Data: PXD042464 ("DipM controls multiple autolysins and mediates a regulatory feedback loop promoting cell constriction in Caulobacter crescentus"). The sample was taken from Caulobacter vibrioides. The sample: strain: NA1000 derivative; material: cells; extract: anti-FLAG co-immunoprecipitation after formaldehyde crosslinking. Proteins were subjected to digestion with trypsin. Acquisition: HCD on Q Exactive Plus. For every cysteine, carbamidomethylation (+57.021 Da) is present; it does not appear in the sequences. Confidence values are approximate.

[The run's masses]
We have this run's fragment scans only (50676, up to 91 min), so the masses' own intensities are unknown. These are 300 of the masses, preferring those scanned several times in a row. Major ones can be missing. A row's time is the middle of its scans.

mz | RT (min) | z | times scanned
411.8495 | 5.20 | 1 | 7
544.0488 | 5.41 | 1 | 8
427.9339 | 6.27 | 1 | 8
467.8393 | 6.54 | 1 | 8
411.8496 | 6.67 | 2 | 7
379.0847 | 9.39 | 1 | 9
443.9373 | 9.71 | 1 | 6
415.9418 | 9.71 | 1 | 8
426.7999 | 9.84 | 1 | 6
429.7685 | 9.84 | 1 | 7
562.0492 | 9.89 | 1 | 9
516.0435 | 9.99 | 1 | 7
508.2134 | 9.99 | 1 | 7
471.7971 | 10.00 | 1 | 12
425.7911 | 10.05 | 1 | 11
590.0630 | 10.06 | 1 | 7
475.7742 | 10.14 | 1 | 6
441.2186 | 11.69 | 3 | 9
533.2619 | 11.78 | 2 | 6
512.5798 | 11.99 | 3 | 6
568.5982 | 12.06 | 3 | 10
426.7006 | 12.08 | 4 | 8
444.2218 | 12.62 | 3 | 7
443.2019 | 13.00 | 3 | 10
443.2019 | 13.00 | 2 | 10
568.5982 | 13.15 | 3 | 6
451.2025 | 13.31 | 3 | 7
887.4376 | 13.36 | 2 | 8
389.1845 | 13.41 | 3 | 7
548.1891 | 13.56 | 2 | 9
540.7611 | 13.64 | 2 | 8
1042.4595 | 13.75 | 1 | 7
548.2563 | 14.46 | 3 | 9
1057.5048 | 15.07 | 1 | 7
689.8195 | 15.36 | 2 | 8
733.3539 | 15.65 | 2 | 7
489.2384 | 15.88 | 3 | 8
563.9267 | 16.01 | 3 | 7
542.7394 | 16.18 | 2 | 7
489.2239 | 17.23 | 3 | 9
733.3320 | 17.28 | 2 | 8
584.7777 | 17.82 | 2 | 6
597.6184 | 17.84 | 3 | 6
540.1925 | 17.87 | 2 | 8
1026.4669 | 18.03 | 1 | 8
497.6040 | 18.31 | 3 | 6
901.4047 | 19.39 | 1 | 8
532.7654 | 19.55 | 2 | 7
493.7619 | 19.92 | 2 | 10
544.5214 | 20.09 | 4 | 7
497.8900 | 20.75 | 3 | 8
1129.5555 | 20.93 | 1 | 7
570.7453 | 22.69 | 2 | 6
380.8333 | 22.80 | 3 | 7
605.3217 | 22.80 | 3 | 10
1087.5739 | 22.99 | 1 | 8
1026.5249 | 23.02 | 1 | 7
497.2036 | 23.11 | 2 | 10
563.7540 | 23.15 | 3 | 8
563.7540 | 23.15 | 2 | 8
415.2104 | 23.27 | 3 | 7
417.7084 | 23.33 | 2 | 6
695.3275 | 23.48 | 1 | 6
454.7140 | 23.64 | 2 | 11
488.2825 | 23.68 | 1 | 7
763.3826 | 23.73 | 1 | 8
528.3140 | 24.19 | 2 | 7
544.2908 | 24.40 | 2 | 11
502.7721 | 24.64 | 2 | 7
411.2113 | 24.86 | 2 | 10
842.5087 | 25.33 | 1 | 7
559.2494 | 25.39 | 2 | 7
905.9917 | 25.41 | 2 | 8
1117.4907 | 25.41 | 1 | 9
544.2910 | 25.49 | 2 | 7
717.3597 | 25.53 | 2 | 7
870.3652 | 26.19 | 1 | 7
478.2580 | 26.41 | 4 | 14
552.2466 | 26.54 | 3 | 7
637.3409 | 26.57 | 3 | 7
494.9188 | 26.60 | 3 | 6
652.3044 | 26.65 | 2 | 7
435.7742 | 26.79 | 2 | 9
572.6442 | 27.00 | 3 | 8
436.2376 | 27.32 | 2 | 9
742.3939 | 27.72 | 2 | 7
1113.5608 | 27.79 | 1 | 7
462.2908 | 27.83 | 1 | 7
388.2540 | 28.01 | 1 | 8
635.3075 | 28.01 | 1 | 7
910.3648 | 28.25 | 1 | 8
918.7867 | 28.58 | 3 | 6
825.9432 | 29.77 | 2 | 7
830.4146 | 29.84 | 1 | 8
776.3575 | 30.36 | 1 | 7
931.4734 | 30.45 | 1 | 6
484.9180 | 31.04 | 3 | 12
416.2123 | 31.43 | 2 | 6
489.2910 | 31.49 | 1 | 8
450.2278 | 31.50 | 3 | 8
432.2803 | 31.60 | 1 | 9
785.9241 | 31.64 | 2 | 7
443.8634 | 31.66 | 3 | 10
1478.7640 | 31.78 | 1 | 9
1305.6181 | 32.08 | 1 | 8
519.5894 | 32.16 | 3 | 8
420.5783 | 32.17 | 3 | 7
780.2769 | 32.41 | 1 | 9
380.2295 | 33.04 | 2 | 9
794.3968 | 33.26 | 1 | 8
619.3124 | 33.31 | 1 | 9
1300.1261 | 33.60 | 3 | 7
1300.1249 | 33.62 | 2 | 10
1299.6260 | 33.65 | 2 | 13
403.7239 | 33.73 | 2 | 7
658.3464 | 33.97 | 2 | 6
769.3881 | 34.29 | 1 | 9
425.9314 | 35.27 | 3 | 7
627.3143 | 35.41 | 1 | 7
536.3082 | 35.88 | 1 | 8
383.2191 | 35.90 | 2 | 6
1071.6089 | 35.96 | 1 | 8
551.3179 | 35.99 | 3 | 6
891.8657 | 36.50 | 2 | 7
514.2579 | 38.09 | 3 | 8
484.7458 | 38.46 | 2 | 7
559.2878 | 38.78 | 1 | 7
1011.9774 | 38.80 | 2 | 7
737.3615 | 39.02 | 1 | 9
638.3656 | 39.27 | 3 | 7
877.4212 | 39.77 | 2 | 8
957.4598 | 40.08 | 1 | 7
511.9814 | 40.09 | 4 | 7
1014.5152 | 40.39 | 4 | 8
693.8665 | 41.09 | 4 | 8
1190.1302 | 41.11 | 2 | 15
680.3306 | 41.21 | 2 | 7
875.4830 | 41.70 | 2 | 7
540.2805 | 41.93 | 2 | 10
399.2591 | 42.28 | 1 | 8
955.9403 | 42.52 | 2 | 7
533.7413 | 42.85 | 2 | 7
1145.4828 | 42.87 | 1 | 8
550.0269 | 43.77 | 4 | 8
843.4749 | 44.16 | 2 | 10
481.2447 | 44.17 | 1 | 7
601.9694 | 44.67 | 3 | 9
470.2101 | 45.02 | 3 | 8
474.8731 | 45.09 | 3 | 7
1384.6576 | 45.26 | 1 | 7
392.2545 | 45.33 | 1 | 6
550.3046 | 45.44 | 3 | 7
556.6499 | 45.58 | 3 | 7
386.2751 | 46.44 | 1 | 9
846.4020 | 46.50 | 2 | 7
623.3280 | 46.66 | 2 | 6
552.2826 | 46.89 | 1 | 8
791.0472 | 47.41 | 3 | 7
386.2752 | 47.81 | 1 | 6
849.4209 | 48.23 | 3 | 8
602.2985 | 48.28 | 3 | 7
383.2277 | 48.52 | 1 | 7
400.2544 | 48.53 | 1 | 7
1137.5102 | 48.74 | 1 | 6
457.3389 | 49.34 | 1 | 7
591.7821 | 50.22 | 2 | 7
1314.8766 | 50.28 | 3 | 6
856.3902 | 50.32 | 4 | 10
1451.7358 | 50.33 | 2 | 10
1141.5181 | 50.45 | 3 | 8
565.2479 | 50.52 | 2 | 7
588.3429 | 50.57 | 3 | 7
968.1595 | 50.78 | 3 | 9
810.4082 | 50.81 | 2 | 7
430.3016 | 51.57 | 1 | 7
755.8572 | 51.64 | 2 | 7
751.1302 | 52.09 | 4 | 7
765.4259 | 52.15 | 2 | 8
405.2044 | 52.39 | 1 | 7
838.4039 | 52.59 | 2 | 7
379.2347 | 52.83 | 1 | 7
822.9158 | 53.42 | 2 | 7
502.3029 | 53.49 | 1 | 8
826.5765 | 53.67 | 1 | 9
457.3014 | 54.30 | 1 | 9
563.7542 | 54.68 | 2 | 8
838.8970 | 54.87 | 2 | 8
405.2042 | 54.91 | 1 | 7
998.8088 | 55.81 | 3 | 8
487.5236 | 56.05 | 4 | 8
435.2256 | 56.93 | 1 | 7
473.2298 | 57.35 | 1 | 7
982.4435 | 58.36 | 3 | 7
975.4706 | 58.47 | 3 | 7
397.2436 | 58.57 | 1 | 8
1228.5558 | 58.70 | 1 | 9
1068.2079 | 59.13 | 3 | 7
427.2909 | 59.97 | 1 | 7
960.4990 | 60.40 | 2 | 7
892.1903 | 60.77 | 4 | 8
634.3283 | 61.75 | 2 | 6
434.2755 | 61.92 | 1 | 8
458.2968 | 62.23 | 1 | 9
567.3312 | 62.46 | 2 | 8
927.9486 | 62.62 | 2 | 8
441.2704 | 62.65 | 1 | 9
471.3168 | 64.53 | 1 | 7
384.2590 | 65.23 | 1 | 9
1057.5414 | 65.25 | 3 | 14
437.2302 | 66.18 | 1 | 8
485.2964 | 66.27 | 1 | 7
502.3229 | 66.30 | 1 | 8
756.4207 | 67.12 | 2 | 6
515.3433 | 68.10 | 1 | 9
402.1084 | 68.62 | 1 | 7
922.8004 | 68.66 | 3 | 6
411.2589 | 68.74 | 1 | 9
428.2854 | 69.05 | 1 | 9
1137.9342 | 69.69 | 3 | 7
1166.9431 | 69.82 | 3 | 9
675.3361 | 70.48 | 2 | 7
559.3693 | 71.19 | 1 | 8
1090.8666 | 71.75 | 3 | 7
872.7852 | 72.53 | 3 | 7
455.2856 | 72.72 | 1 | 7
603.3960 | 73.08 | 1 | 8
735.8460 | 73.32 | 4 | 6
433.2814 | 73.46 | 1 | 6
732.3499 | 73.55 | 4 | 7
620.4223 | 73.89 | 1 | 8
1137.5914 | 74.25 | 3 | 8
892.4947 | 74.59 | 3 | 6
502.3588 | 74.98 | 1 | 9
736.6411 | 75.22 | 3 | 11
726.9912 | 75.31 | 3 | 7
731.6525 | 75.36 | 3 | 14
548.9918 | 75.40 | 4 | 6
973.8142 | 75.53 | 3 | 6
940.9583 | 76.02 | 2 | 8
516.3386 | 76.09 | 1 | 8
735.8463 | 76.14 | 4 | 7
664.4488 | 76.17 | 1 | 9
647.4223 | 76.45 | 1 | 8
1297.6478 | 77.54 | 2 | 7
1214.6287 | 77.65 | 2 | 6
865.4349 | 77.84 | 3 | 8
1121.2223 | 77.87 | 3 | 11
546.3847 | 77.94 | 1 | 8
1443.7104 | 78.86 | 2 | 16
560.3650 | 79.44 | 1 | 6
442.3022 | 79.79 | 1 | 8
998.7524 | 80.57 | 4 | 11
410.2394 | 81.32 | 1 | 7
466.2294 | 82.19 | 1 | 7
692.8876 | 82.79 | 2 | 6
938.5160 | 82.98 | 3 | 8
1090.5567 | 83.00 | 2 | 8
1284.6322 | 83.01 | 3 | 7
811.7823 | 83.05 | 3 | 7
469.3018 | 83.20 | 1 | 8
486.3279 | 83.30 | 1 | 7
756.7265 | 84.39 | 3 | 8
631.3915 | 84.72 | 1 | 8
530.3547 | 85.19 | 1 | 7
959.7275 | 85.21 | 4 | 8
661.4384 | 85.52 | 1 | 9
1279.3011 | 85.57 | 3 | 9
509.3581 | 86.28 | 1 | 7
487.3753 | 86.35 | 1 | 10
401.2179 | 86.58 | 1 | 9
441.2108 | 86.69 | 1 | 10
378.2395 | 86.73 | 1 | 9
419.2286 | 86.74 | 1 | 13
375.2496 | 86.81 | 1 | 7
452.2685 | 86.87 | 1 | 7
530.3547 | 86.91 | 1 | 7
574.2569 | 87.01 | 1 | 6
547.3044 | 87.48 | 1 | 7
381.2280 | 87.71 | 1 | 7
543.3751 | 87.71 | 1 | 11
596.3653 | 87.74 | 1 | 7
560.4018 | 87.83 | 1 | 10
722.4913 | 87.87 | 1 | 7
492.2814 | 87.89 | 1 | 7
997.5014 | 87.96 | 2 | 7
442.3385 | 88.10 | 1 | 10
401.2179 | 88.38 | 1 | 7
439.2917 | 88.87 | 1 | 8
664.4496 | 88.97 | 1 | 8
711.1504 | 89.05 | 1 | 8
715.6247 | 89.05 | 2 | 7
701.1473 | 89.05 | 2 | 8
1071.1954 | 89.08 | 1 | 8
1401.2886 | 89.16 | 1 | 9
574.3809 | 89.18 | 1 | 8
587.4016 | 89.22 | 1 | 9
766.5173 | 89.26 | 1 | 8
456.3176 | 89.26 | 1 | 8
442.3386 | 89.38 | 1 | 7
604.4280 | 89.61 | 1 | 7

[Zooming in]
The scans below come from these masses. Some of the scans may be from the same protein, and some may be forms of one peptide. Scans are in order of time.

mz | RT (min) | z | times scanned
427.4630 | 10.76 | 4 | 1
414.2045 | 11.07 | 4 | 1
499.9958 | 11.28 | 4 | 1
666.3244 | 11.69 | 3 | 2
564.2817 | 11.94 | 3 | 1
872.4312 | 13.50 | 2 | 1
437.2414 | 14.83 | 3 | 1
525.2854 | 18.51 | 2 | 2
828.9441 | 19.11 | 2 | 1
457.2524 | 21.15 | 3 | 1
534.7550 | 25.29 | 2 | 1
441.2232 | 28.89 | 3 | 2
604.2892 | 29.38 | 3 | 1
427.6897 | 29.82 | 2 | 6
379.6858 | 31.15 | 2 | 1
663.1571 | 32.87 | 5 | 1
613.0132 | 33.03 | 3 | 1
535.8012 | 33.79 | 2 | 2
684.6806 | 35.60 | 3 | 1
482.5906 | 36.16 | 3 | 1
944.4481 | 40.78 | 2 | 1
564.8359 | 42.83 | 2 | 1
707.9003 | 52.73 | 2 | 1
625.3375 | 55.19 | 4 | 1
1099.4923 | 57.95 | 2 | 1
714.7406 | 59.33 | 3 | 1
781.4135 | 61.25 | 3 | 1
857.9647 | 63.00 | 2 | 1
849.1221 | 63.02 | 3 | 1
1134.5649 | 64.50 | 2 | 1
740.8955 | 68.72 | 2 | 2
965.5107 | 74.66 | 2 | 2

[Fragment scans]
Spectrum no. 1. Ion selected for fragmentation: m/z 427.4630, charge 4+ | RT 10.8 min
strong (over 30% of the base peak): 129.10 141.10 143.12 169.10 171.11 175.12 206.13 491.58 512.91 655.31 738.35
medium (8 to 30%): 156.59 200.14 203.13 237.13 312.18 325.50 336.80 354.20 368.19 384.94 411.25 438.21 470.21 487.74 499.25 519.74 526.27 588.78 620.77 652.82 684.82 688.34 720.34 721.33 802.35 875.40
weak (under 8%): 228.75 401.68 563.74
Peaks accounted for: 143.12 = a2 | 141.10 = internal AP-CO | 206.13 = y3^2+ | 175.12 = y1 | 738.35 = y6-CH4SO | 169.10 = internal AP | 171.11 = b2 | 512.91 = y13^3+ | 655.31 = y5 | 312.18 = y2 | 526.27 = y4 | 411.25 = y3 | 652.82 = y11-CH4SO^2+ | 720.34 = y12^2+ | 438.21 = y7-CH4SO^2+ | 684.82 = y11^2+ | 499.25 = internal PAKSD | 620.77 = y10^2+ | 688.34 = y12-CH4SO^2+ | 156.59 = y2^2+ | 519.74 = y8^2+ | 237.13 = internal VH | 487.74 = y8-CH4SO^2+ | 470.21 = y7^2+ | 200.14 = internal AK | 588.78 = y10-CH4SO^2+ | 802.35 = y6 | 384.94 = y13^4+ | 401.68 = y6^2+
Possible peptides:
  VAPAKSDVHM[Oxidation]EDVHR (0.99)
From: Dihydroxy-acid dehydratase (ilvD, B8H367)

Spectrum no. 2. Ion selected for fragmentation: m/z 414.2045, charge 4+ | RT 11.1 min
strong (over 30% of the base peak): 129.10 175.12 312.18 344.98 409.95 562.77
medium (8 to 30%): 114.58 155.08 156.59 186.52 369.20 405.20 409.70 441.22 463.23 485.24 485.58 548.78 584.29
Peaks accounted for: 175.12 = y1 | 562.77 = b9-H2O^2+ | 409.95 = precursor-NH3^4+ | 312.18 = y2 | 409.70 = precursor-H2O^4+ | 485.58 = y11^3+ M+1 | 156.59 = y2^2+ | 405.20 = b10^3+ | 441.22 = y3 | 485.24 = y11^3+
Possible peptides:
  EALEREREEAEHR (0.70)
  none of these (0.30)
From: Methyl-accepting chemotaxis protein (CCNA_02402, A0A0H3CAJ9), if the peptide is right

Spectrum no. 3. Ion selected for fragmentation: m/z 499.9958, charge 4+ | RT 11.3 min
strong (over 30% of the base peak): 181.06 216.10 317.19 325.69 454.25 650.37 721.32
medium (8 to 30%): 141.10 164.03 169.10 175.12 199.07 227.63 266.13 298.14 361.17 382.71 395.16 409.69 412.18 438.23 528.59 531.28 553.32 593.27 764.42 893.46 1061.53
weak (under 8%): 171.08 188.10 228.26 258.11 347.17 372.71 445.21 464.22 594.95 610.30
Peaks accounted for: 650.37 = y6 | 454.25 = y4 | 216.10 = b2 | 721.32 = internal PTHQEQ | 317.19 = y3 | 325.69 = y6^2+ | 764.42 = y7 | 175.12 = y1 | 169.10 = internal PA | 531.28 = y10^2+ | 893.46 = y8 | 382.71 = y7^2+ | 412.18 = internal PAEN | 199.07 = b2-NH3 | 593.27 = internal PTHQE | 553.32 = y5 | 298.14 = internal PAE | 266.13 = internal HQ | 438.23 = y8-H2O^2+ | 227.63 = y4^2+ | 528.59 = y14^3+ | 141.10 = internal PA-CO | 258.11 = internal QE | 464.22 = internal QPTH | 188.10 = a2
Possible peptides:
  SQPTHQEQPAENPVHAAR (0.99)
From: Methyl-accepting chemotaxis protein (CCNA_02402, A0A0H3CAJ9)

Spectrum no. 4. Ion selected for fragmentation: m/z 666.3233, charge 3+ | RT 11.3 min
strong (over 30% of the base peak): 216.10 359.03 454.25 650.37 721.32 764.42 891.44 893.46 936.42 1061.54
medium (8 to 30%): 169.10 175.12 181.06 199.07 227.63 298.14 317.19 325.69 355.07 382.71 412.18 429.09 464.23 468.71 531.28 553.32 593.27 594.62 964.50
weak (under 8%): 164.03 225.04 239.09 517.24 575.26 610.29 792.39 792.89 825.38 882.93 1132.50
The same neutral mass as scan 3, at another charge and at about the same time. Shared peaks include scan 3's y4^2+, y5, y6, y6^2+, y7, y7^2+, y8 and y10^2+.
Peaks accounted for: 650.37 = y6 | 216.10 = b2 | 454.25 = y4 | 721.32 = internal PTHQEQ | 764.42 = y7 | 1061.54 = y10 | 891.44 = y16^2+ | 936.42 = b8 | 893.46 = y8 | 325.69 = y6^2+ | 317.19 = y3 | 531.28 = y10^2+ | 553.32 = y5 | 169.10 = internal PA | 298.14 = internal PAE | 199.07 = b2-NH3 | 964.50 = y9 | 382.71 = y7^2+ | 175.12 = y1 | 412.18 = internal PAEN | 227.63 = y4^2+ | 593.27 = internal PTHQE | 468.71 = b8^2+ | 464.23 = internal QPTH | 792.89 = y14^2+ M+1 | 792.39 = y14^2+ | 882.93 = y16-NH3^2+ | 517.24 = b9^2+
Possible peptides:
  SQPTHQEQPAENPVHAAR (0.99)
From: Methyl-accepting chemotaxis protein (CCNA_02402, A0A0H3CAJ9)

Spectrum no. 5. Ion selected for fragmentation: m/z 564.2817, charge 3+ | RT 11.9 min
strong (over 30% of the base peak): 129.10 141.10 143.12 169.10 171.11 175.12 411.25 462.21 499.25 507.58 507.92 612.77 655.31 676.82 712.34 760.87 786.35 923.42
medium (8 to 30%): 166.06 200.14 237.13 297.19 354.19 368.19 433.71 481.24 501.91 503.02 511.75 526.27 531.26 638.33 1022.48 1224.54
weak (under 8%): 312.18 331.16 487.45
Against scan 1, the neutral mass is about 16.00 Da lighter. Shared peaks include scan 1's b2, y1, y2, y3, y4 and y5. Moved by the same mass, divided by the ion's charge: that scan's y6 to 786.35, y7^2+ to 462.21, y8^2+ to 511.75, y10^2+ to 612.77, y11^2+ to 676.82.
Peaks accounted for: 786.35 = y6 | 143.12 = a2 | 507.92 = y13^3+ M+1 | 175.12 = y1 | 507.58 = y13^3+ | 712.34 = y12^2+ | 141.10 = internal AP-CO | 676.82 = y11^2+ | 411.25 = y3 | 760.87 = y13^2+ | 655.31 = y5 | 612.77 = y10^2+ | 169.10 = internal AP | 462.21 = y7^2+ | 171.11 = b2 | 923.42 = y7 | 499.25 = internal PAKSD | 511.75 = y8^2+ | 237.13 = internal VH | 1224.54 = y10 | 531.26 = y14^3+ | 1022.48 = y8 | 526.27 = y4 | 297.19 = internal PAK | 200.14 = internal AK | 331.16 = internal KSD | 312.18 = y2
Possible peptides:
  VAPAKSDVHMEDVHR (0.99)
From: Dihydroxy-acid dehydratase (ilvD, B8H367)

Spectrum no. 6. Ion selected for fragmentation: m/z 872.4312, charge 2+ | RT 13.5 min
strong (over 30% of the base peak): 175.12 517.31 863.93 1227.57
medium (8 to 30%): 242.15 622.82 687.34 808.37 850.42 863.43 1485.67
Peaks accounted for: 517.31 = y5 | 1227.57 = b11 | 863.93 = precursor-NH3^2+ | 175.12 = y1 | 863.43 = precursor-H2O^2+ | 687.34 = y13^2+ | 622.82 = y12^2+ | 242.15 = b2
Possible peptides:
  IQEETNRPGSDGTALR (0.90)
From: DUF465 domain-containing protein (CCNA_03400, A0A0H3CD62)

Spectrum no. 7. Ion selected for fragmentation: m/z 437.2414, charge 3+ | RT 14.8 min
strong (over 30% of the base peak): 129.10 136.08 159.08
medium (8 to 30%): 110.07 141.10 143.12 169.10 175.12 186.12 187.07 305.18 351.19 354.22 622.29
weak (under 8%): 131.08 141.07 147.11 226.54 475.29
Peaks accounted for: 129.10 = y1-H2O | 351.19 = y7^2+ | 186.12 = b2 | 305.18 = y3 | 169.10 = b2-NH3 | 354.22 = b4 | 475.29 = y5 | 147.11 = y1
Possible peptides:
  GKPAPTGPEGLTGK (0.90)
From: Cystine-binding protein (CCNA_01508, A0A0H3C890)

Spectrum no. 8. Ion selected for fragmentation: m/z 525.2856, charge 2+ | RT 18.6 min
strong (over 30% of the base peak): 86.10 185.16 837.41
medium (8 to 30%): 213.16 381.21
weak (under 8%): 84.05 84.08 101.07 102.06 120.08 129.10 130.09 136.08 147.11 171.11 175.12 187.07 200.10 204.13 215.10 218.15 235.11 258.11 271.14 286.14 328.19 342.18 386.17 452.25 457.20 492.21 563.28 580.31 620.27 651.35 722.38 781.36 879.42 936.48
Peaks accounted for: 86.10 = Imm-L/I | 185.16 = a2 | 837.41 = y8 | 213.16 = b2 | 381.21 = y3 | 129.10 = y1-H2O | 936.48 = y9 | 452.25 = y4 | 722.38 = y7 | 147.11 = y1 | 651.35 = y6 | 200.10 = internal AQ | 218.15 = y2 | 328.19 = b3 | 271.14 = internal AAQ | 580.31 = y5 | 84.08 = Imm-K-NH3 | 386.17 = internal DAAQ | 136.08 = Imm-Y | 258.11 = internal DAA | 187.07 = internal DA | 101.07 = Imm-Q | 130.09 = y1-NH3 | 342.18 = internal AAQA | 563.28 = y5-NH3 | 286.14 = internal VDA | 84.05 = Imm-Q-NH3 | 215.10 = internal VD | 235.11 = internal AY
Possible peptides:
  IVDAAQAYAK (0.99)
From: Microsomal dipeptidase (CCNA_02832, A0A0H3CAT8)

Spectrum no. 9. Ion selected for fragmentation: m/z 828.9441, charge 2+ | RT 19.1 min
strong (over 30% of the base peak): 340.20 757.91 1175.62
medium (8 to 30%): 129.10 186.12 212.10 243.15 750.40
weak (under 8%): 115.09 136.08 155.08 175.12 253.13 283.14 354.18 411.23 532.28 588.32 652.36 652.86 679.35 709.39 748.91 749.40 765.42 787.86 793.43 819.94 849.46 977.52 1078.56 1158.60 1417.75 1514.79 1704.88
Peaks accounted for: 1175.62 = y11 | 757.91 = y15^2+ | 340.20 = internal PGGK | 186.12 = internal GK | 212.10 = internal PGG | 243.15 = internal GGK | 750.40 = y7 | 849.46 = y8 | 1078.56 = y10 | 155.08 = internal PG | 793.43 = y16^2+ | 749.40 = y15-NH3^2+ | 354.18 = b5 | 1417.75 = y14 | 175.12 = y1 | 532.28 = y5 | 679.35 = y6 | 652.86 = y12^2+ M+1 | 652.36 = y12^2+ | 977.52 = y9 | 1514.79 = y15 | 588.32 = y11^2+ | 1158.60 = y11-NH3 | 748.91 = y15-H2O^2+ | 283.14 = internal APGG | 819.94 = precursor-H2O^2+ | 115.09 = a2 | 709.39 = y14^2+
Possible peptides:
  AAPGGKPTQVAFSQAAR (0.99)
From: Dihydroxy-acid dehydratase (ilvD, B8H367)

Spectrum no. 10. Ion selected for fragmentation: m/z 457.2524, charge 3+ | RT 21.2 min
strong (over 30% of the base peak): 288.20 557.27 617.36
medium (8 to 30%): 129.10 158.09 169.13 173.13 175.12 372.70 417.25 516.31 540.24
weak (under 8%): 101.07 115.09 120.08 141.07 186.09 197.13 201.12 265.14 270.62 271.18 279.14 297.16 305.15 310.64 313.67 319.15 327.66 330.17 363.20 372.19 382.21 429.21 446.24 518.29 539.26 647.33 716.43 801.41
Peaks accounted for: 617.36 = y5 | 557.27 = b5 | 288.20 = y2 | 175.12 = y1 | 169.13 = internal PV-CO | 158.09 = a2 | 516.31 = y4 | 417.25 = y3 | 173.13 = internal VT-CO | 540.24 = b5-NH3 | 201.12 = internal VT | 716.43 = y6 | 186.09 = b2 | 429.21 = b4 | 297.16 = b3-NH3 | 271.18 = y2-NH3 | 197.13 = internal PV | 270.62 = b5-NH3^2+ | 330.17 = internal TVE | 279.14 = b5^2+ | 319.15 = b6-NH3^2+ | 539.26 = b5-H2O | 327.66 = b6^2+ | 372.19 = internal KDQ | 101.07 = Imm-Q
Possible peptides:
  NAKDQPVTVELR (0.99)
From: DUF4139 domain-containing protein (CCNA_01090, A0A0H3C8L8)

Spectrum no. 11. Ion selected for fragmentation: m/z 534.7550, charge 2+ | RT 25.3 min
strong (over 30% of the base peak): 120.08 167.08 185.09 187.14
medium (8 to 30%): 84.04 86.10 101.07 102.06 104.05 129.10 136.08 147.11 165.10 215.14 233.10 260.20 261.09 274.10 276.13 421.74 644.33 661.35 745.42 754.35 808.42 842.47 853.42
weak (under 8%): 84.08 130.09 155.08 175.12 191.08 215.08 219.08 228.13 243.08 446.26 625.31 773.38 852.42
Peaks accounted for: 120.08 = Imm-F | 86.10 = Imm-L/I | 233.10 = a2 | 808.42 = y7 | 644.33 = y6-NH3 | 260.20 = y2 | 147.11 = y1 | 101.07 = Imm-Q | 276.13 = internal FQ | 104.05 = Imm-M | 274.10 = internal SGE | 661.35 = y6 | 261.09 = b2 | 102.06 = a1 | 129.10 = y1-H2O | 84.04 = Imm-E-H2O | 446.26 = y4 | 84.08 = Imm-K-NH3 | 243.08 = b2-H2O | 130.09 = y1-NH3
Possible peptides:
  EMFQSGELK (0.99)
From: Glutaredoxin (CCNA_02591, A0A0H3CA63)

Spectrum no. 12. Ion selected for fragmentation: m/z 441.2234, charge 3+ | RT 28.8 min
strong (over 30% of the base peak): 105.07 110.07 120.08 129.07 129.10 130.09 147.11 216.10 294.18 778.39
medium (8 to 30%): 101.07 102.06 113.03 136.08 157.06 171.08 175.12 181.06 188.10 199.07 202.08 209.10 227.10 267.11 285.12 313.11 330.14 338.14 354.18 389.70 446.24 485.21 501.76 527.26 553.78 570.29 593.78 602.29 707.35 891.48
Peaks accounted for: 216.10 = b2 | 129.10 = y1-H2O | 120.08 = Imm-F | 147.11 = y1 | 130.09 = y1-NH3 | 778.39 = y6 | 110.07 = Imm-H | 294.18 = y2 | 570.29 = y4 | 707.35 = y5 | 891.48 = y7 | 101.07 = Imm-Q | 501.76 = y8-NH3^2+ | 199.07 = b2-NH3 | 202.08 = internal NS | 338.14 = internal AHE | 354.18 = y5^2+ | 602.29 = y10-NH3^2+ | 267.11 = internal HE | 188.10 = a2 | 553.78 = y9^2+ | 209.10 = internal AH | 285.12 = b3-H2O | 389.70 = y6^2+ | 446.24 = y7^2+ | 485.21 = internal AHEF | 330.14 = internal NSQ | 102.06 = Imm-E
Possible peptides:
  TNSQIAHEFFK (0.99)
From: Dihydroxy-acid dehydratase (ilvD, B8H367)

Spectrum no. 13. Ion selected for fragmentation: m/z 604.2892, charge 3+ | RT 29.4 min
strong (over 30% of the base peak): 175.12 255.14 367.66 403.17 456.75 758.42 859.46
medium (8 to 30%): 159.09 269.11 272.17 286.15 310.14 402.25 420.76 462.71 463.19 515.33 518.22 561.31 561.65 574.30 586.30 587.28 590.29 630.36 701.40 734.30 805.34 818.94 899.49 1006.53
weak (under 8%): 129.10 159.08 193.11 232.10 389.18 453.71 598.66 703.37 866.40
Peaks accounted for: 367.66 = b7^2+ | 758.42 = y7 | 403.17 = b8^2+ | 859.46 = y8 | 175.12 = y1 | 515.33 = y4 | 463.19 = b4 | 630.36 = y5 | 805.34 = b8 | 701.40 = y6 | 402.25 = y3 | 1006.53 = y9 | 310.14 = b6^2+ | 518.22 = b10-H2O^2+ | 734.30 = b7 | 269.11 = b2 | 286.15 = y2-NH3 | 232.10 = b4^2+ | 159.08 = internal TG
Possible peptides:
  HMGHVGDAFTGADLVQR (0.90)
From: Amidophosphoribosyltransferase (purF, A0A0H3C8U0)

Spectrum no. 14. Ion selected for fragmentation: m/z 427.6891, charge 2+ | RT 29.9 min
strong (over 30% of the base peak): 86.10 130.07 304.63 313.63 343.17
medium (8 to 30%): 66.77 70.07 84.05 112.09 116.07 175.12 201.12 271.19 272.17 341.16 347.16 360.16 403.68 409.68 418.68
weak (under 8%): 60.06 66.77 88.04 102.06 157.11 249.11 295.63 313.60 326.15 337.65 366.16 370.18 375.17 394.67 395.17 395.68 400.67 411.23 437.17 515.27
Peaks accounted for: no ion series assigned
Possible peptides: unassigned

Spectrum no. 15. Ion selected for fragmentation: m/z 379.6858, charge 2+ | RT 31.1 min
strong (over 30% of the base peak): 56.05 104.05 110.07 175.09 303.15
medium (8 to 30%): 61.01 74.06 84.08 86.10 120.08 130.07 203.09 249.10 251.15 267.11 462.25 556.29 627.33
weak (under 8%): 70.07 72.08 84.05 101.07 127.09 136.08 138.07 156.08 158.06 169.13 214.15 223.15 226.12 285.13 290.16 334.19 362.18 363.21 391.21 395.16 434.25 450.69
Peaks accounted for: 104.05 = Imm-M | 303.15 = y2 | 110.07 = Imm-H | 175.09 = a2 | 120.08 = Imm-F | 203.09 = b2 | 627.33 = y6 | 556.29 = y5 | 70.07 = Imm-P | 72.08 = Imm-V | 391.21 = internal GPVH | 285.13 = y2-H2O | 334.19 = internal PVH | 226.12 = internal AGP
Possible peptides:
  MAGPVHF (0.85)
  none of these (0.15)
From: Microsomal dipeptidase (CCNA_02832, A0A0H3CAT8)

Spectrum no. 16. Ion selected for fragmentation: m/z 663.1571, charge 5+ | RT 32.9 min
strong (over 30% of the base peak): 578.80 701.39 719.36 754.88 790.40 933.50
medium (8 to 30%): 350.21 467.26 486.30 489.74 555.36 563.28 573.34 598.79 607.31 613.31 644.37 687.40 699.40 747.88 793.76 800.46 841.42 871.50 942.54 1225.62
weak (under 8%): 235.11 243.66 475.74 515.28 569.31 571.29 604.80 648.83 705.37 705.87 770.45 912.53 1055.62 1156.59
Peaks accounted for: no ion series assigned
Possible peptides: no reliable match

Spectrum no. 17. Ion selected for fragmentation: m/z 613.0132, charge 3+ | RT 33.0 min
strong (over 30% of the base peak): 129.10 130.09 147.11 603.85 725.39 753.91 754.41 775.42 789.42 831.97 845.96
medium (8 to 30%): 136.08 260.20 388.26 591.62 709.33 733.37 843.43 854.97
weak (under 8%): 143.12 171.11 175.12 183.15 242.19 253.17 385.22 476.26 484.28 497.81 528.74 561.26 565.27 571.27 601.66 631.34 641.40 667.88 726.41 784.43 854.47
Peaks accounted for: 789.42 = b14^2+ | 147.11 = y1 | 129.10 = y1-H2O | 775.42 = y14-H2O^2+ | 725.39 = b12^2+ | 130.09 = y1-NH3 | 603.85 = b10^2+ | 754.41 = b13^2+ M+1 | 845.96 = b15^2+ | 753.91 = b13^2+ | 260.20 = y2 | 388.26 = y4 | 667.88 = b11^2+ | 497.81 = b8^2+ | 253.17 = b2-NH3 | 385.22 = b3 | 631.34 = y6 | 784.43 = y14^2+ | 242.19 = y2-H2O
Possible peptides:
  LRDVLQLRPDQDGALK (0.99)
From: Amelogenin/CpxP-related protein (CCNA_03997, A0A0H3J1T3)

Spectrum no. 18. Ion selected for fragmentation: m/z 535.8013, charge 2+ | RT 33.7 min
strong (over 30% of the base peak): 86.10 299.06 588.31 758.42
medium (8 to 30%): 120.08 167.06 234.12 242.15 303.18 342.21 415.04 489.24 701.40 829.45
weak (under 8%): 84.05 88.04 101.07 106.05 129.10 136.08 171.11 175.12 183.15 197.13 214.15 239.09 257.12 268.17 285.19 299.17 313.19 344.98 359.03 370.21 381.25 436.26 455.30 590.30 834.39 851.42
Peaks accounted for: 86.10 = Imm-L/I | 588.31 = y6 | 758.42 = y8 | 242.15 = b3 | 489.24 = y5 | 829.45 = y9 | 342.21 = a5 | 303.18 = y3 | 701.40 = y7 | 370.21 = b5 | 175.12 = y1 | 285.19 = a4 | 101.07 = a2 | 171.11 = internal GL | 84.05 = Imm-E-H2O | 299.17 = internal GLAG | 214.15 = a3 | 313.19 = b4
Possible peptides:
  AGLAGIVGEAGR (0.99)
From: UDP-2,3-diacylglucosamine pyrophosphatase LpxI (lpxI, Q9A716)

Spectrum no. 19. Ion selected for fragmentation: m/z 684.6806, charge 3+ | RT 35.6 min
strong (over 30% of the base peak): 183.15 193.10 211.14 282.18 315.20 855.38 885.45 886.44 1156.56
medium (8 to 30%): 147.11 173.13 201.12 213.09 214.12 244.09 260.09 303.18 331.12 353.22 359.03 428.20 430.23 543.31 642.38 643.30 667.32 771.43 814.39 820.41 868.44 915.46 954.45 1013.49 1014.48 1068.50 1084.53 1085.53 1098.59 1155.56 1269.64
Peaks accounted for: 315.20 = y3 | 885.45 = y8 | 855.38 = b9 | 1068.50 = b11 | 642.38 = y6 | 771.43 = y7 | 954.45 = b10 | 430.23 = y4 | 543.31 = y5 | 260.09 = b3 | 868.44 = y8-NH3 | 643.30 = b7 | 201.12 = y2-NH3 | 428.20 = b9^2+ | 244.09 = internal GDA | 147.11 = y1 | 1098.59 = y10 | 331.12 = b4
Possible peptides:
  SGDAKPSPDVNVNEVLDPAK (0.99)
From: DUF1232 domain-containing protein (CCNA_00122, A0A0H3C3T9)

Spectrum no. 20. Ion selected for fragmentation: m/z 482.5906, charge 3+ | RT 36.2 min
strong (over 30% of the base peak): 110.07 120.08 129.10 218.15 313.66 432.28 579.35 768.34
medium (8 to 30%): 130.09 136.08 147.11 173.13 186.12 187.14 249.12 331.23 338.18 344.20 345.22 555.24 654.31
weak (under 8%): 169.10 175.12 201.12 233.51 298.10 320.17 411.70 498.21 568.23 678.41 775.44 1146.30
Peaks accounted for: 120.08 = Imm-F | 129.10 = y1-H2O | 579.35 = y5 | 218.15 = y2 | 432.28 = y4 | 110.07 = Imm-H | 768.34 = b7 | 147.11 = y1 | 173.13 = a2 | 555.24 = b5 | 331.23 = y3 | 654.31 = b6 | 338.18 = b3 | 249.12 = internal FT | 130.09 = y1-NH3 | 201.12 = b2 | 775.44 = y7-NH3 | 498.21 = b4 | 678.41 = y6 | 320.17 = b3-H2O | 298.10 = internal HC
Possible peptides:
  TVHCGVNVFTLAK (0.99)
From: DUF4440 domain-containing protein (CCNA_00121, A0A0H3C2T4)

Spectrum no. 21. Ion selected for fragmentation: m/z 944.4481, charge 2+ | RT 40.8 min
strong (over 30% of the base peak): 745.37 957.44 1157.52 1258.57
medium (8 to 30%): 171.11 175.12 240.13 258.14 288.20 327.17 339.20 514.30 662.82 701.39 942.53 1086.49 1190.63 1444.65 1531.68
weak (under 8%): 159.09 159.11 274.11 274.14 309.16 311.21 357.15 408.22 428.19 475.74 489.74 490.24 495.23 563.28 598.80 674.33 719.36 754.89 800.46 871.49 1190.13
Peaks accounted for: 957.44 = y8 | 1258.57 = y11 | 1157.52 = y10 | 745.37 = y6 | 240.13 = b3-H2O | 1531.68 = y13 | 1086.49 = y9 | 1444.65 = y12 | 258.14 = b3 | 514.30 = y4 | 171.11 = b2 | 288.20 = y2 | 339.20 = b4-H2O | 175.12 = y1 | 159.09 = Imm-W | 674.33 = y5 | 274.14 = internal SVS
Possible peptides:
  VASVSWTAEPDACPELR (0.99)
From: DUF4440 domain-containing protein (CCNA_00121, A0A0H3C2T4)

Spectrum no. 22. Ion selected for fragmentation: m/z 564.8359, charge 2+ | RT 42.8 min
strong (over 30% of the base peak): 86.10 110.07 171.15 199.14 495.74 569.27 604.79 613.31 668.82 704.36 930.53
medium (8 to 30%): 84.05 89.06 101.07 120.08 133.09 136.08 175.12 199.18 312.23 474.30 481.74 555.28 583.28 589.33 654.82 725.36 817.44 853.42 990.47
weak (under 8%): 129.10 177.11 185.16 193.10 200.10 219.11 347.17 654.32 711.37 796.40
Peaks accounted for: 86.10 = Imm-L/I | 171.15 = a2 | 199.14 = b2 | 930.53 = y8 | 704.36 = y6 | 817.44 = y7 | 589.33 = y5 | 175.12 = y1 | 474.30 = y4 | 312.23 = b3
Possible peptides:
  VVLIDDSIVR (0.99)
From: Amidophosphoribosyltransferase (purF, A0A0H3C8U0)

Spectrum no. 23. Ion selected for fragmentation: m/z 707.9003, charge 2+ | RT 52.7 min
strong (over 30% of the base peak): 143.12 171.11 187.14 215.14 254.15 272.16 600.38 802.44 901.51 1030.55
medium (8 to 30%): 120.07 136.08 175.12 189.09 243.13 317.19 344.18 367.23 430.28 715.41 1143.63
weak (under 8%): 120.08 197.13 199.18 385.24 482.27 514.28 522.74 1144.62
Peaks accounted for: 901.51 = y9 | 802.44 = y8 | 1030.55 = y10 | 272.16 = b3 | 187.14 = internal IT-CO | 215.14 = internal IT | 254.15 = b3-H2O | 143.12 = a2 | 171.11 = b2 | 600.38 = y6 | 1143.63 = y11 | 175.12 = y1 | 715.41 = y7 | 344.18 = internal TLE | 243.13 = internal LE | 367.23 = b4-H2O | 317.19 = y3 | 430.28 = y4 | 385.24 = b4 | 514.28 = b5 | 197.13 = internal IT-H2O
Possible peptides:
  GITLEVSDAVLAAR (0.99)
From: Dihydroxy-acid dehydratase (ilvD, B8H367)

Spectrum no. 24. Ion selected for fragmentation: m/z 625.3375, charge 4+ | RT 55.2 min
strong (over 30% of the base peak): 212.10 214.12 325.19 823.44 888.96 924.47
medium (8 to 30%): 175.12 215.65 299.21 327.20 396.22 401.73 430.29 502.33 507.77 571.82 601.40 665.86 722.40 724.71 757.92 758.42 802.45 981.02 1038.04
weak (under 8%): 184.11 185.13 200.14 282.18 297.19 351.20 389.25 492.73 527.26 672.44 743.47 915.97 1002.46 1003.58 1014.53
Peaks accounted for: 214.12 = b3 | 212.10 = internal PN | 924.47 = y17^2+ | 888.96 = y16^2+ | 823.44 = y15^2+ | 325.19 = internal LPN | 758.42 = y14^2+ M+1 | 757.92 = y14^2+ | 981.02 = y18^2+ | 175.12 = y1 | 299.21 = a4 | 507.77 = y9^2+ | 430.29 = y3 | 401.73 = y7^2+ | 802.45 = y7 | 396.22 = internal ALPN | 1038.04 = y19^2+ | 722.40 = y13^2+ | 215.65 = y3^2+ | 724.71 = y20^3+ | 327.20 = b4 | 571.82 = y10^2+ | 184.11 = internal PN-CO | 282.18 = internal ALP | 915.97 = y17-NH3^2+ | 1014.53 = y9 | 185.13 = internal AL | 527.26 = internal PNIAM
Possible peptides:
  AAALPNIAMMALSTKPDGTVDVRR (0.99)
From: DUF4440 domain-containing protein (CCNA_00121, A0A0H3C2T4)

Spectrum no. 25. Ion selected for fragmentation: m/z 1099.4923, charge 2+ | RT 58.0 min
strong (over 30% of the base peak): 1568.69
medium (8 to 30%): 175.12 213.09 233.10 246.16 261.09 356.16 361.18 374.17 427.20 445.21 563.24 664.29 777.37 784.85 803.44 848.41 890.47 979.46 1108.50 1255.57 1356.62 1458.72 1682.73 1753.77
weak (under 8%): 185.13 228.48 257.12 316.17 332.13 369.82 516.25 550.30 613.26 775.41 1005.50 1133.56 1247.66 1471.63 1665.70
Peaks accounted for: 1568.69 = y14 | 1682.73 = y15 | 246.16 = y2 | 261.09 = b2 | 356.16 = b3-H2O | 664.29 = y6 | 427.20 = b4-H2O | 1356.62 = y12 | 374.17 = b3 | 777.37 = y7 | 1255.57 = y11 | 1753.77 = y16 | 979.46 = y9 | 233.10 = a2 | 1108.50 = y10 | 848.41 = y8 | 445.21 = b4 | 175.12 = y1 | 361.18 = y3 | 563.24 = y5 | 213.09 = internal PD | 784.85 = y14^2+ | 613.26 = b6-NH3 | 185.13 = internal LA | 257.12 = internal AAN | 1471.63 = y13 | 332.13 = internal EMA | 516.25 = b5 | 1665.70 = y15-NH3 | 316.17 = internal MLA
Possible peptides:
  EMLAANPDTFEMALTSDDAR (0.99)
From: Microsomal dipeptidase (CCNA_02832, A0A0H3CAT8)

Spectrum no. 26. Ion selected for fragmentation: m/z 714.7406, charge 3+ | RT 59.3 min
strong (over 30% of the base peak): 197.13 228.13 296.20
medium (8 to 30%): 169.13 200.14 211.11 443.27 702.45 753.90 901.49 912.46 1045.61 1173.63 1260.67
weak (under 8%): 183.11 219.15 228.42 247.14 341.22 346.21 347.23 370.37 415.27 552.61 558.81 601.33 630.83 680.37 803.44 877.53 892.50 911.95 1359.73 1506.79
Peaks accounted for: 228.13 = b2 | 197.13 = internal PV | 296.20 = internal PVV | 169.13 = internal PV-CO | 211.11 = b2-NH3 | 901.49 = y18^2+ | 1173.63 = y12 | 443.27 = internal PVVF | 200.14 = a2 | 753.90 = y15^2+ | 702.45 = y7 | 630.83 = y13^2+ | 1359.73 = y14 | 341.22 = b3 | 601.33 = y18^3+ | 680.37 = y14^2+ | 347.23 = y3 | 219.15 = internal VF-CO | 346.21 = internal VVF | 803.44 = y16^2+ | 558.81 = y11^2+ | 1506.79 = y15 | 892.50 = y18-H2O^2+ | 247.14 = internal VF
Possible peptides:
  LNIPVVFVSGGPMEAGKVTVK (0.99)
From: Dihydroxy-acid dehydratase (ilvD, B8H367)

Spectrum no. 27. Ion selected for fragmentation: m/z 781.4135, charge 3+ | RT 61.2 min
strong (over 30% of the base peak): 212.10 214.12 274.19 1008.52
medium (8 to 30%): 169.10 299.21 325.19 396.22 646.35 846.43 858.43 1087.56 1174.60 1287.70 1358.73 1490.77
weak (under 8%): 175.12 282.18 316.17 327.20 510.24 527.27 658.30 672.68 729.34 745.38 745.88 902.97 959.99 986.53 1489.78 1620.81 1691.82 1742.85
Compared with scan 24, the neutral mass is about 156.10 Da lighter. Recurring here: scan 24's b3, b4 and y1. Moved by the same mass, divided by the ion's charge: scan 24's y3 to 274.19 (y2 here), y7 to 646.35 (y6 here), y9 to 858.43 (y8 here), y15^2+ to 745.38 (y14^2+ here), y17^2+ to 846.43 (y16^2+ here).
Peaks accounted for: 214.12 = b3 | 274.19 = y2 | 1008.52 = y19^2+ | 212.10 = internal PN | 858.43 = y8 | 1174.60 = y11 | 646.35 = y6 | 325.19 = internal LPN | 299.21 = a4 | 396.22 = internal ALPN | 846.43 = y16^2+ | 1358.73 = y13 | 1287.70 = y12 | 1087.56 = y10 | 316.17 = internal IAM | 959.99 = y18^2+ | 175.12 = y1 | 1620.81 = y15 | 986.53 = y9 | 282.18 = internal ALP | 527.27 = internal PNIAM | 658.30 = internal PNIAMM | 1489.78 = y14 | 902.97 = y17^2+ | 327.20 = b4 | 745.38 = y14^2+
Possible peptides:
  AAALPNIAMMALSTKPDGTVDVR (0.99)
From: DUF4440 domain-containing protein (CCNA_00121, A0A0H3C2T4)

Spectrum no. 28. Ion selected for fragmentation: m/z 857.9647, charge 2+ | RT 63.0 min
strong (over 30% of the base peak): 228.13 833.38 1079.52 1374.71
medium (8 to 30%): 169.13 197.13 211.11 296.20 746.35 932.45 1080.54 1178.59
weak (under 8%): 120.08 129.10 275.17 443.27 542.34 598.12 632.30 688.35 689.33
Against scan 26, the neutral mass is about 427.29 Da lighter. Recurring here: scan 26's b2. Moved by the same mass: scan 26's y7 to 275.17 (y3 here), y12 to 746.35 (y8 here), y14 to 932.45 (y10 here), y15 to 1079.52 (y11 here).
Peaks accounted for: 228.13 = b2 | 1374.71 = y14 | 833.38 = y9 | 1079.52 = y11 | 197.13 = internal PV | 932.45 = y10 | 296.20 = internal PVV | 1178.59 = y12 | 169.13 = internal PV-CO | 746.35 = y8 | 211.11 = b2-NH3 | 689.33 = y7 | 632.30 = y6 | 443.27 = internal PVVF | 275.17 = y3 | 542.34 = internal PVVFV | 120.08 = Imm-F | 129.10 = y1-H2O
Possible peptides:
  LNIPVVFVSGGPMEAGK (0.99)
From: Dihydroxy-acid dehydratase (ilvD, B8H367)

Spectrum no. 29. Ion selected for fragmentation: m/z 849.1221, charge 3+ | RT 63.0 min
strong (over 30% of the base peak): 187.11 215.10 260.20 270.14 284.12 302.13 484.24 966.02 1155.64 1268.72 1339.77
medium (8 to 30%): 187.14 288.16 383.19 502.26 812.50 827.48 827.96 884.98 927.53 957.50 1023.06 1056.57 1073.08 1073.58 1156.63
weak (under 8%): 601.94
Peaks accounted for: 187.11 = a2 | 284.12 = b3-H2O | 215.10 = b2 | 260.20 = y2 | 1339.77 = y12 | 1268.72 = y11 | 966.02 = y17^2+ | 1155.64 = y10 | 270.14 = internal SVT-H2O | 302.13 = b3 | 484.24 = b5-H2O | 812.50 = y7 | 383.19 = b4-H2O | 1056.57 = y9 | 1073.08 = y19^2+ | 927.53 = y8 | 957.50 = y17-NH3^2+ | 502.26 = b5 | 288.16 = internal SVT
Possible peptides:
  DVSVTIYNSNLALVEDARPLDLK (0.99)
From: DUF4139 domain-containing protein (CCNA_01090, A0A0H3C8L8)

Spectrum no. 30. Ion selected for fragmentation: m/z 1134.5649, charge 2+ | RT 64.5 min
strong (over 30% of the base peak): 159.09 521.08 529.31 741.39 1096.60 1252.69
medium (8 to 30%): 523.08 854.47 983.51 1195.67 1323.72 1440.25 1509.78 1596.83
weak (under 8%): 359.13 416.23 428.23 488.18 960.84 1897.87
Peaks accounted for: 741.39 = y7 | 1096.60 = y10 | 1252.69 = y12 | 159.09 = Imm-W | 529.31 = y5 | 854.47 = y8 | 983.51 = y9 | 1509.78 = y15 | 1323.72 = y13 | 1596.83 = y16 | 1195.67 = y11 | 359.13 = internal WGD | 488.18 = internal WGDE | 428.23 = b4 | 416.23 = y4
Possible peptides:
  LAWGDESGEAGVLEIPDLSGPR (0.99)
From: Vegetatible incompatibility protein HET-E-1 (CCNA_00326, A0A0H3C517)

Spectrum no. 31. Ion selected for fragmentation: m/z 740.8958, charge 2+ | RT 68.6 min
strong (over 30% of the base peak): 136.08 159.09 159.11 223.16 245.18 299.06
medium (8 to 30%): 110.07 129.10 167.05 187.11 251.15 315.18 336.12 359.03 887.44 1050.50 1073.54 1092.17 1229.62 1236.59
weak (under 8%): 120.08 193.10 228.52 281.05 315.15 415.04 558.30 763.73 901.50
Peaks accounted for: 136.08 = Imm-Y | 245.18 = y2 | 159.09 = Imm-W | 159.11 = a2 | 1073.54 = b10 | 187.11 = b2 | 315.18 = internal WK | 1236.59 = b11 | 336.12 = internal DGY | 558.30 = b5 | 901.50 = b8 | 120.08 = Imm-F
Possible peptides:
  SVWKGPFVDGYLL (0.80)
  none of these (0.20)
From: Small ribosomal subunit protein uS19 (rpsS, B8H4D8), if the peptide is right

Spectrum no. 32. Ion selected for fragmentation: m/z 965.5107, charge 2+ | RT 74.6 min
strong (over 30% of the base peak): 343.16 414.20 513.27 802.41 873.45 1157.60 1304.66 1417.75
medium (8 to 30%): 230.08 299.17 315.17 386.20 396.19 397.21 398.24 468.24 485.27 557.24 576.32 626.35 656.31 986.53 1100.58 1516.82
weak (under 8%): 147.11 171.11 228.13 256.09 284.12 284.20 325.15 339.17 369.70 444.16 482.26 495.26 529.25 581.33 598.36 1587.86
Peaks accounted for: 802.41 = y7 | 414.20 = b5 | 1304.66 = y12 | 1157.60 = y11 | 873.45 = y8 | 1417.75 = y13 | 343.16 = b4 | 513.27 = b6 | 230.08 = b3 | 576.32 = y5 | 1100.58 = y10 | 386.20 = a5 | 299.17 = internal NLA | 396.19 = b5-H2O | 986.53 = y9 | 1516.82 = y14 | 656.31 = internal PEGCIV | 315.17 = a4 | 557.24 = internal PEGCI | 485.27 = a6 | 626.35 = b7 | 1587.86 = y15 | 284.12 = internal PEG | 147.11 = y1 | 228.13 = internal NL | 495.26 = b6-H2O | 171.11 = internal GL | 325.15 = b4-H2O | 444.16 = internal PEGC | 598.36 = a7
Possible peptides:
  DGGLAVLFGNLAPEGCIVK (0.99)
From: Dihydroxy-acid dehydratase (ilvD, B8H367)

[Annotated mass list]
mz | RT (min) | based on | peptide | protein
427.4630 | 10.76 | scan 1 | VAPAKSDVHM[Oxidation]EDVHR | ilvD
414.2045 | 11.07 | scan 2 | EALEREREEAEHR (uncertain) | Methyl-accepting chemotaxis protein (A0A0H3CAJ9), if the peptide is right
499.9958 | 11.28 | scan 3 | SQPTHQEQPAENPVHAAR | Methyl-accepting chemotaxis protein (A0A0H3CAJ9)
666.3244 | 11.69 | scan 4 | SQPTHQEQPAENPVHAAR | Methyl-accepting chemotaxis protein (A0A0H3CAJ9)
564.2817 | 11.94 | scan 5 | VAPAKSDVHMEDVHR | ilvD
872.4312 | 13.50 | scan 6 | IQEETNRPGSDGTALR | DUF465 domain-containing protein (A0A0H3CD62)
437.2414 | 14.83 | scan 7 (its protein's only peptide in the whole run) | GKPAPTGPEGLTGK | Cystine-binding protein (A0A0H3C890) (rests on one peptide)
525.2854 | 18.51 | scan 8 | IVDAAQAYAK | Microsomal dipeptidase (A0A0H3CAT8)
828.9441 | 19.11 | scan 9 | AAPGGKPTQVAFSQAAR | ilvD
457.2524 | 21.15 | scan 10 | NAKDQPVTVELR | DUF4139 domain-containing protein (A0A0H3C8L8)
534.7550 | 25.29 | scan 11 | EMFQSGELK | Glutaredoxin (A0A0H3CA63)
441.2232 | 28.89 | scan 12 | TNSQIAHEFFK | ilvD
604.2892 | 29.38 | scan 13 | HMGHVGDAFTGADLVQR | purF
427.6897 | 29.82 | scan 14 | unlabelled | -
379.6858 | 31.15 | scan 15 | MAGPVHF | Microsomal dipeptidase (A0A0H3CAT8)
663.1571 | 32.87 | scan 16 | unlabelled | -
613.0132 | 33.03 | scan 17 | LRDVLQLRPDQDGALK | Amelogenin/CpxP-related protein (A0A0H3J1T3)
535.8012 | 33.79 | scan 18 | AGLAGIVGEAGR | lpxI
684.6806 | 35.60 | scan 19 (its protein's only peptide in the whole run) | SGDAKPSPDVNVNEVLDPAK | DUF1232 domain-containing protein (A0A0H3C3T9) (rests on one peptide)
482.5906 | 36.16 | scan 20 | TVHCGVNVFTLAK | DUF4440 domain-containing protein (A0A0H3C2T4)
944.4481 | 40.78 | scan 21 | VASVSWTAEPDACPELR | DUF4440 domain-containing protein (A0A0H3C2T4)
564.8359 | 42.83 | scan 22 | VVLIDDSIVR | purF
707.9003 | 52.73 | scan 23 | GITLEVSDAVLAAR | ilvD
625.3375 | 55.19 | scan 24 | AAALPNIAMMALSTKPDGTVDVRR | DUF4440 domain-containing protein (A0A0H3C2T4)
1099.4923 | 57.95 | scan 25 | EMLAANPDTFEMALTSDDAR | Microsomal dipeptidase (A0A0H3CAT8)
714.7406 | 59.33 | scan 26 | LNIPVVFVSGGPMEAGKVTVK | ilvD
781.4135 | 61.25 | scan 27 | AAALPNIAMMALSTKPDGTVDVR | DUF4440 domain-containing protein (A0A0H3C2T4)
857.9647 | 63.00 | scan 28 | LNIPVVFVSGGPMEAGK | ilvD
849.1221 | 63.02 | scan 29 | DVSVTIYNSNLALVEDARPLDLK | DUF4139 domain-containing protein (A0A0H3C8L8)
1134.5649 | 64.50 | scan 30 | LAWGDESGEAGVLEIPDLSGPR | Vegetatible incompatibility protein HET-E-1 (A0A0H3C517)
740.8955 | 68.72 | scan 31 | SVWKGPFVDGYLL (uncertain) | rpsS, if the peptide is right
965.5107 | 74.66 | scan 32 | DGGLAVLFGNLAPEGCIVK | ilvD

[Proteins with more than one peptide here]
- Scans 1, 5, 9, 12, 23, 26, 28 and 32: 7 peptides of Dihydroxy-acid dehydratase (ilvD, B8H367). These scans cover residues 136-156, 314-328, 369-396, 419-437 and 555-568 of its 617 residues.
- Scans 8, 15 and 25: 3 peptides of Microsomal dipeptidase (CCNA_02832, A0A0H3CAT8). These scans cover residues 130-149, 186-192 and 409-418 of its 422 residues.
- Scans 10 and 29: 2 peptides of DUF4139 domain-containing protein (CCNA_01090, A0A0H3C8L8). These scans cover residues 25-47 and 398-409 of its 456 residues.
- Scans 13 and 22: 2 peptides of Amidophosphoribosyltransferase (purF, A0A0H3C8U0). These scans cover residues 73-89 and 368-377 of its 500 residues.
- Scans 20, 21, 24 and 27: 4 peptides of DUF4440 domain-containing protein (CCNA_00121, A0A0H3C2T4). These scans cover residues 47-70, 115-127 and 134-150 of its 152 residues.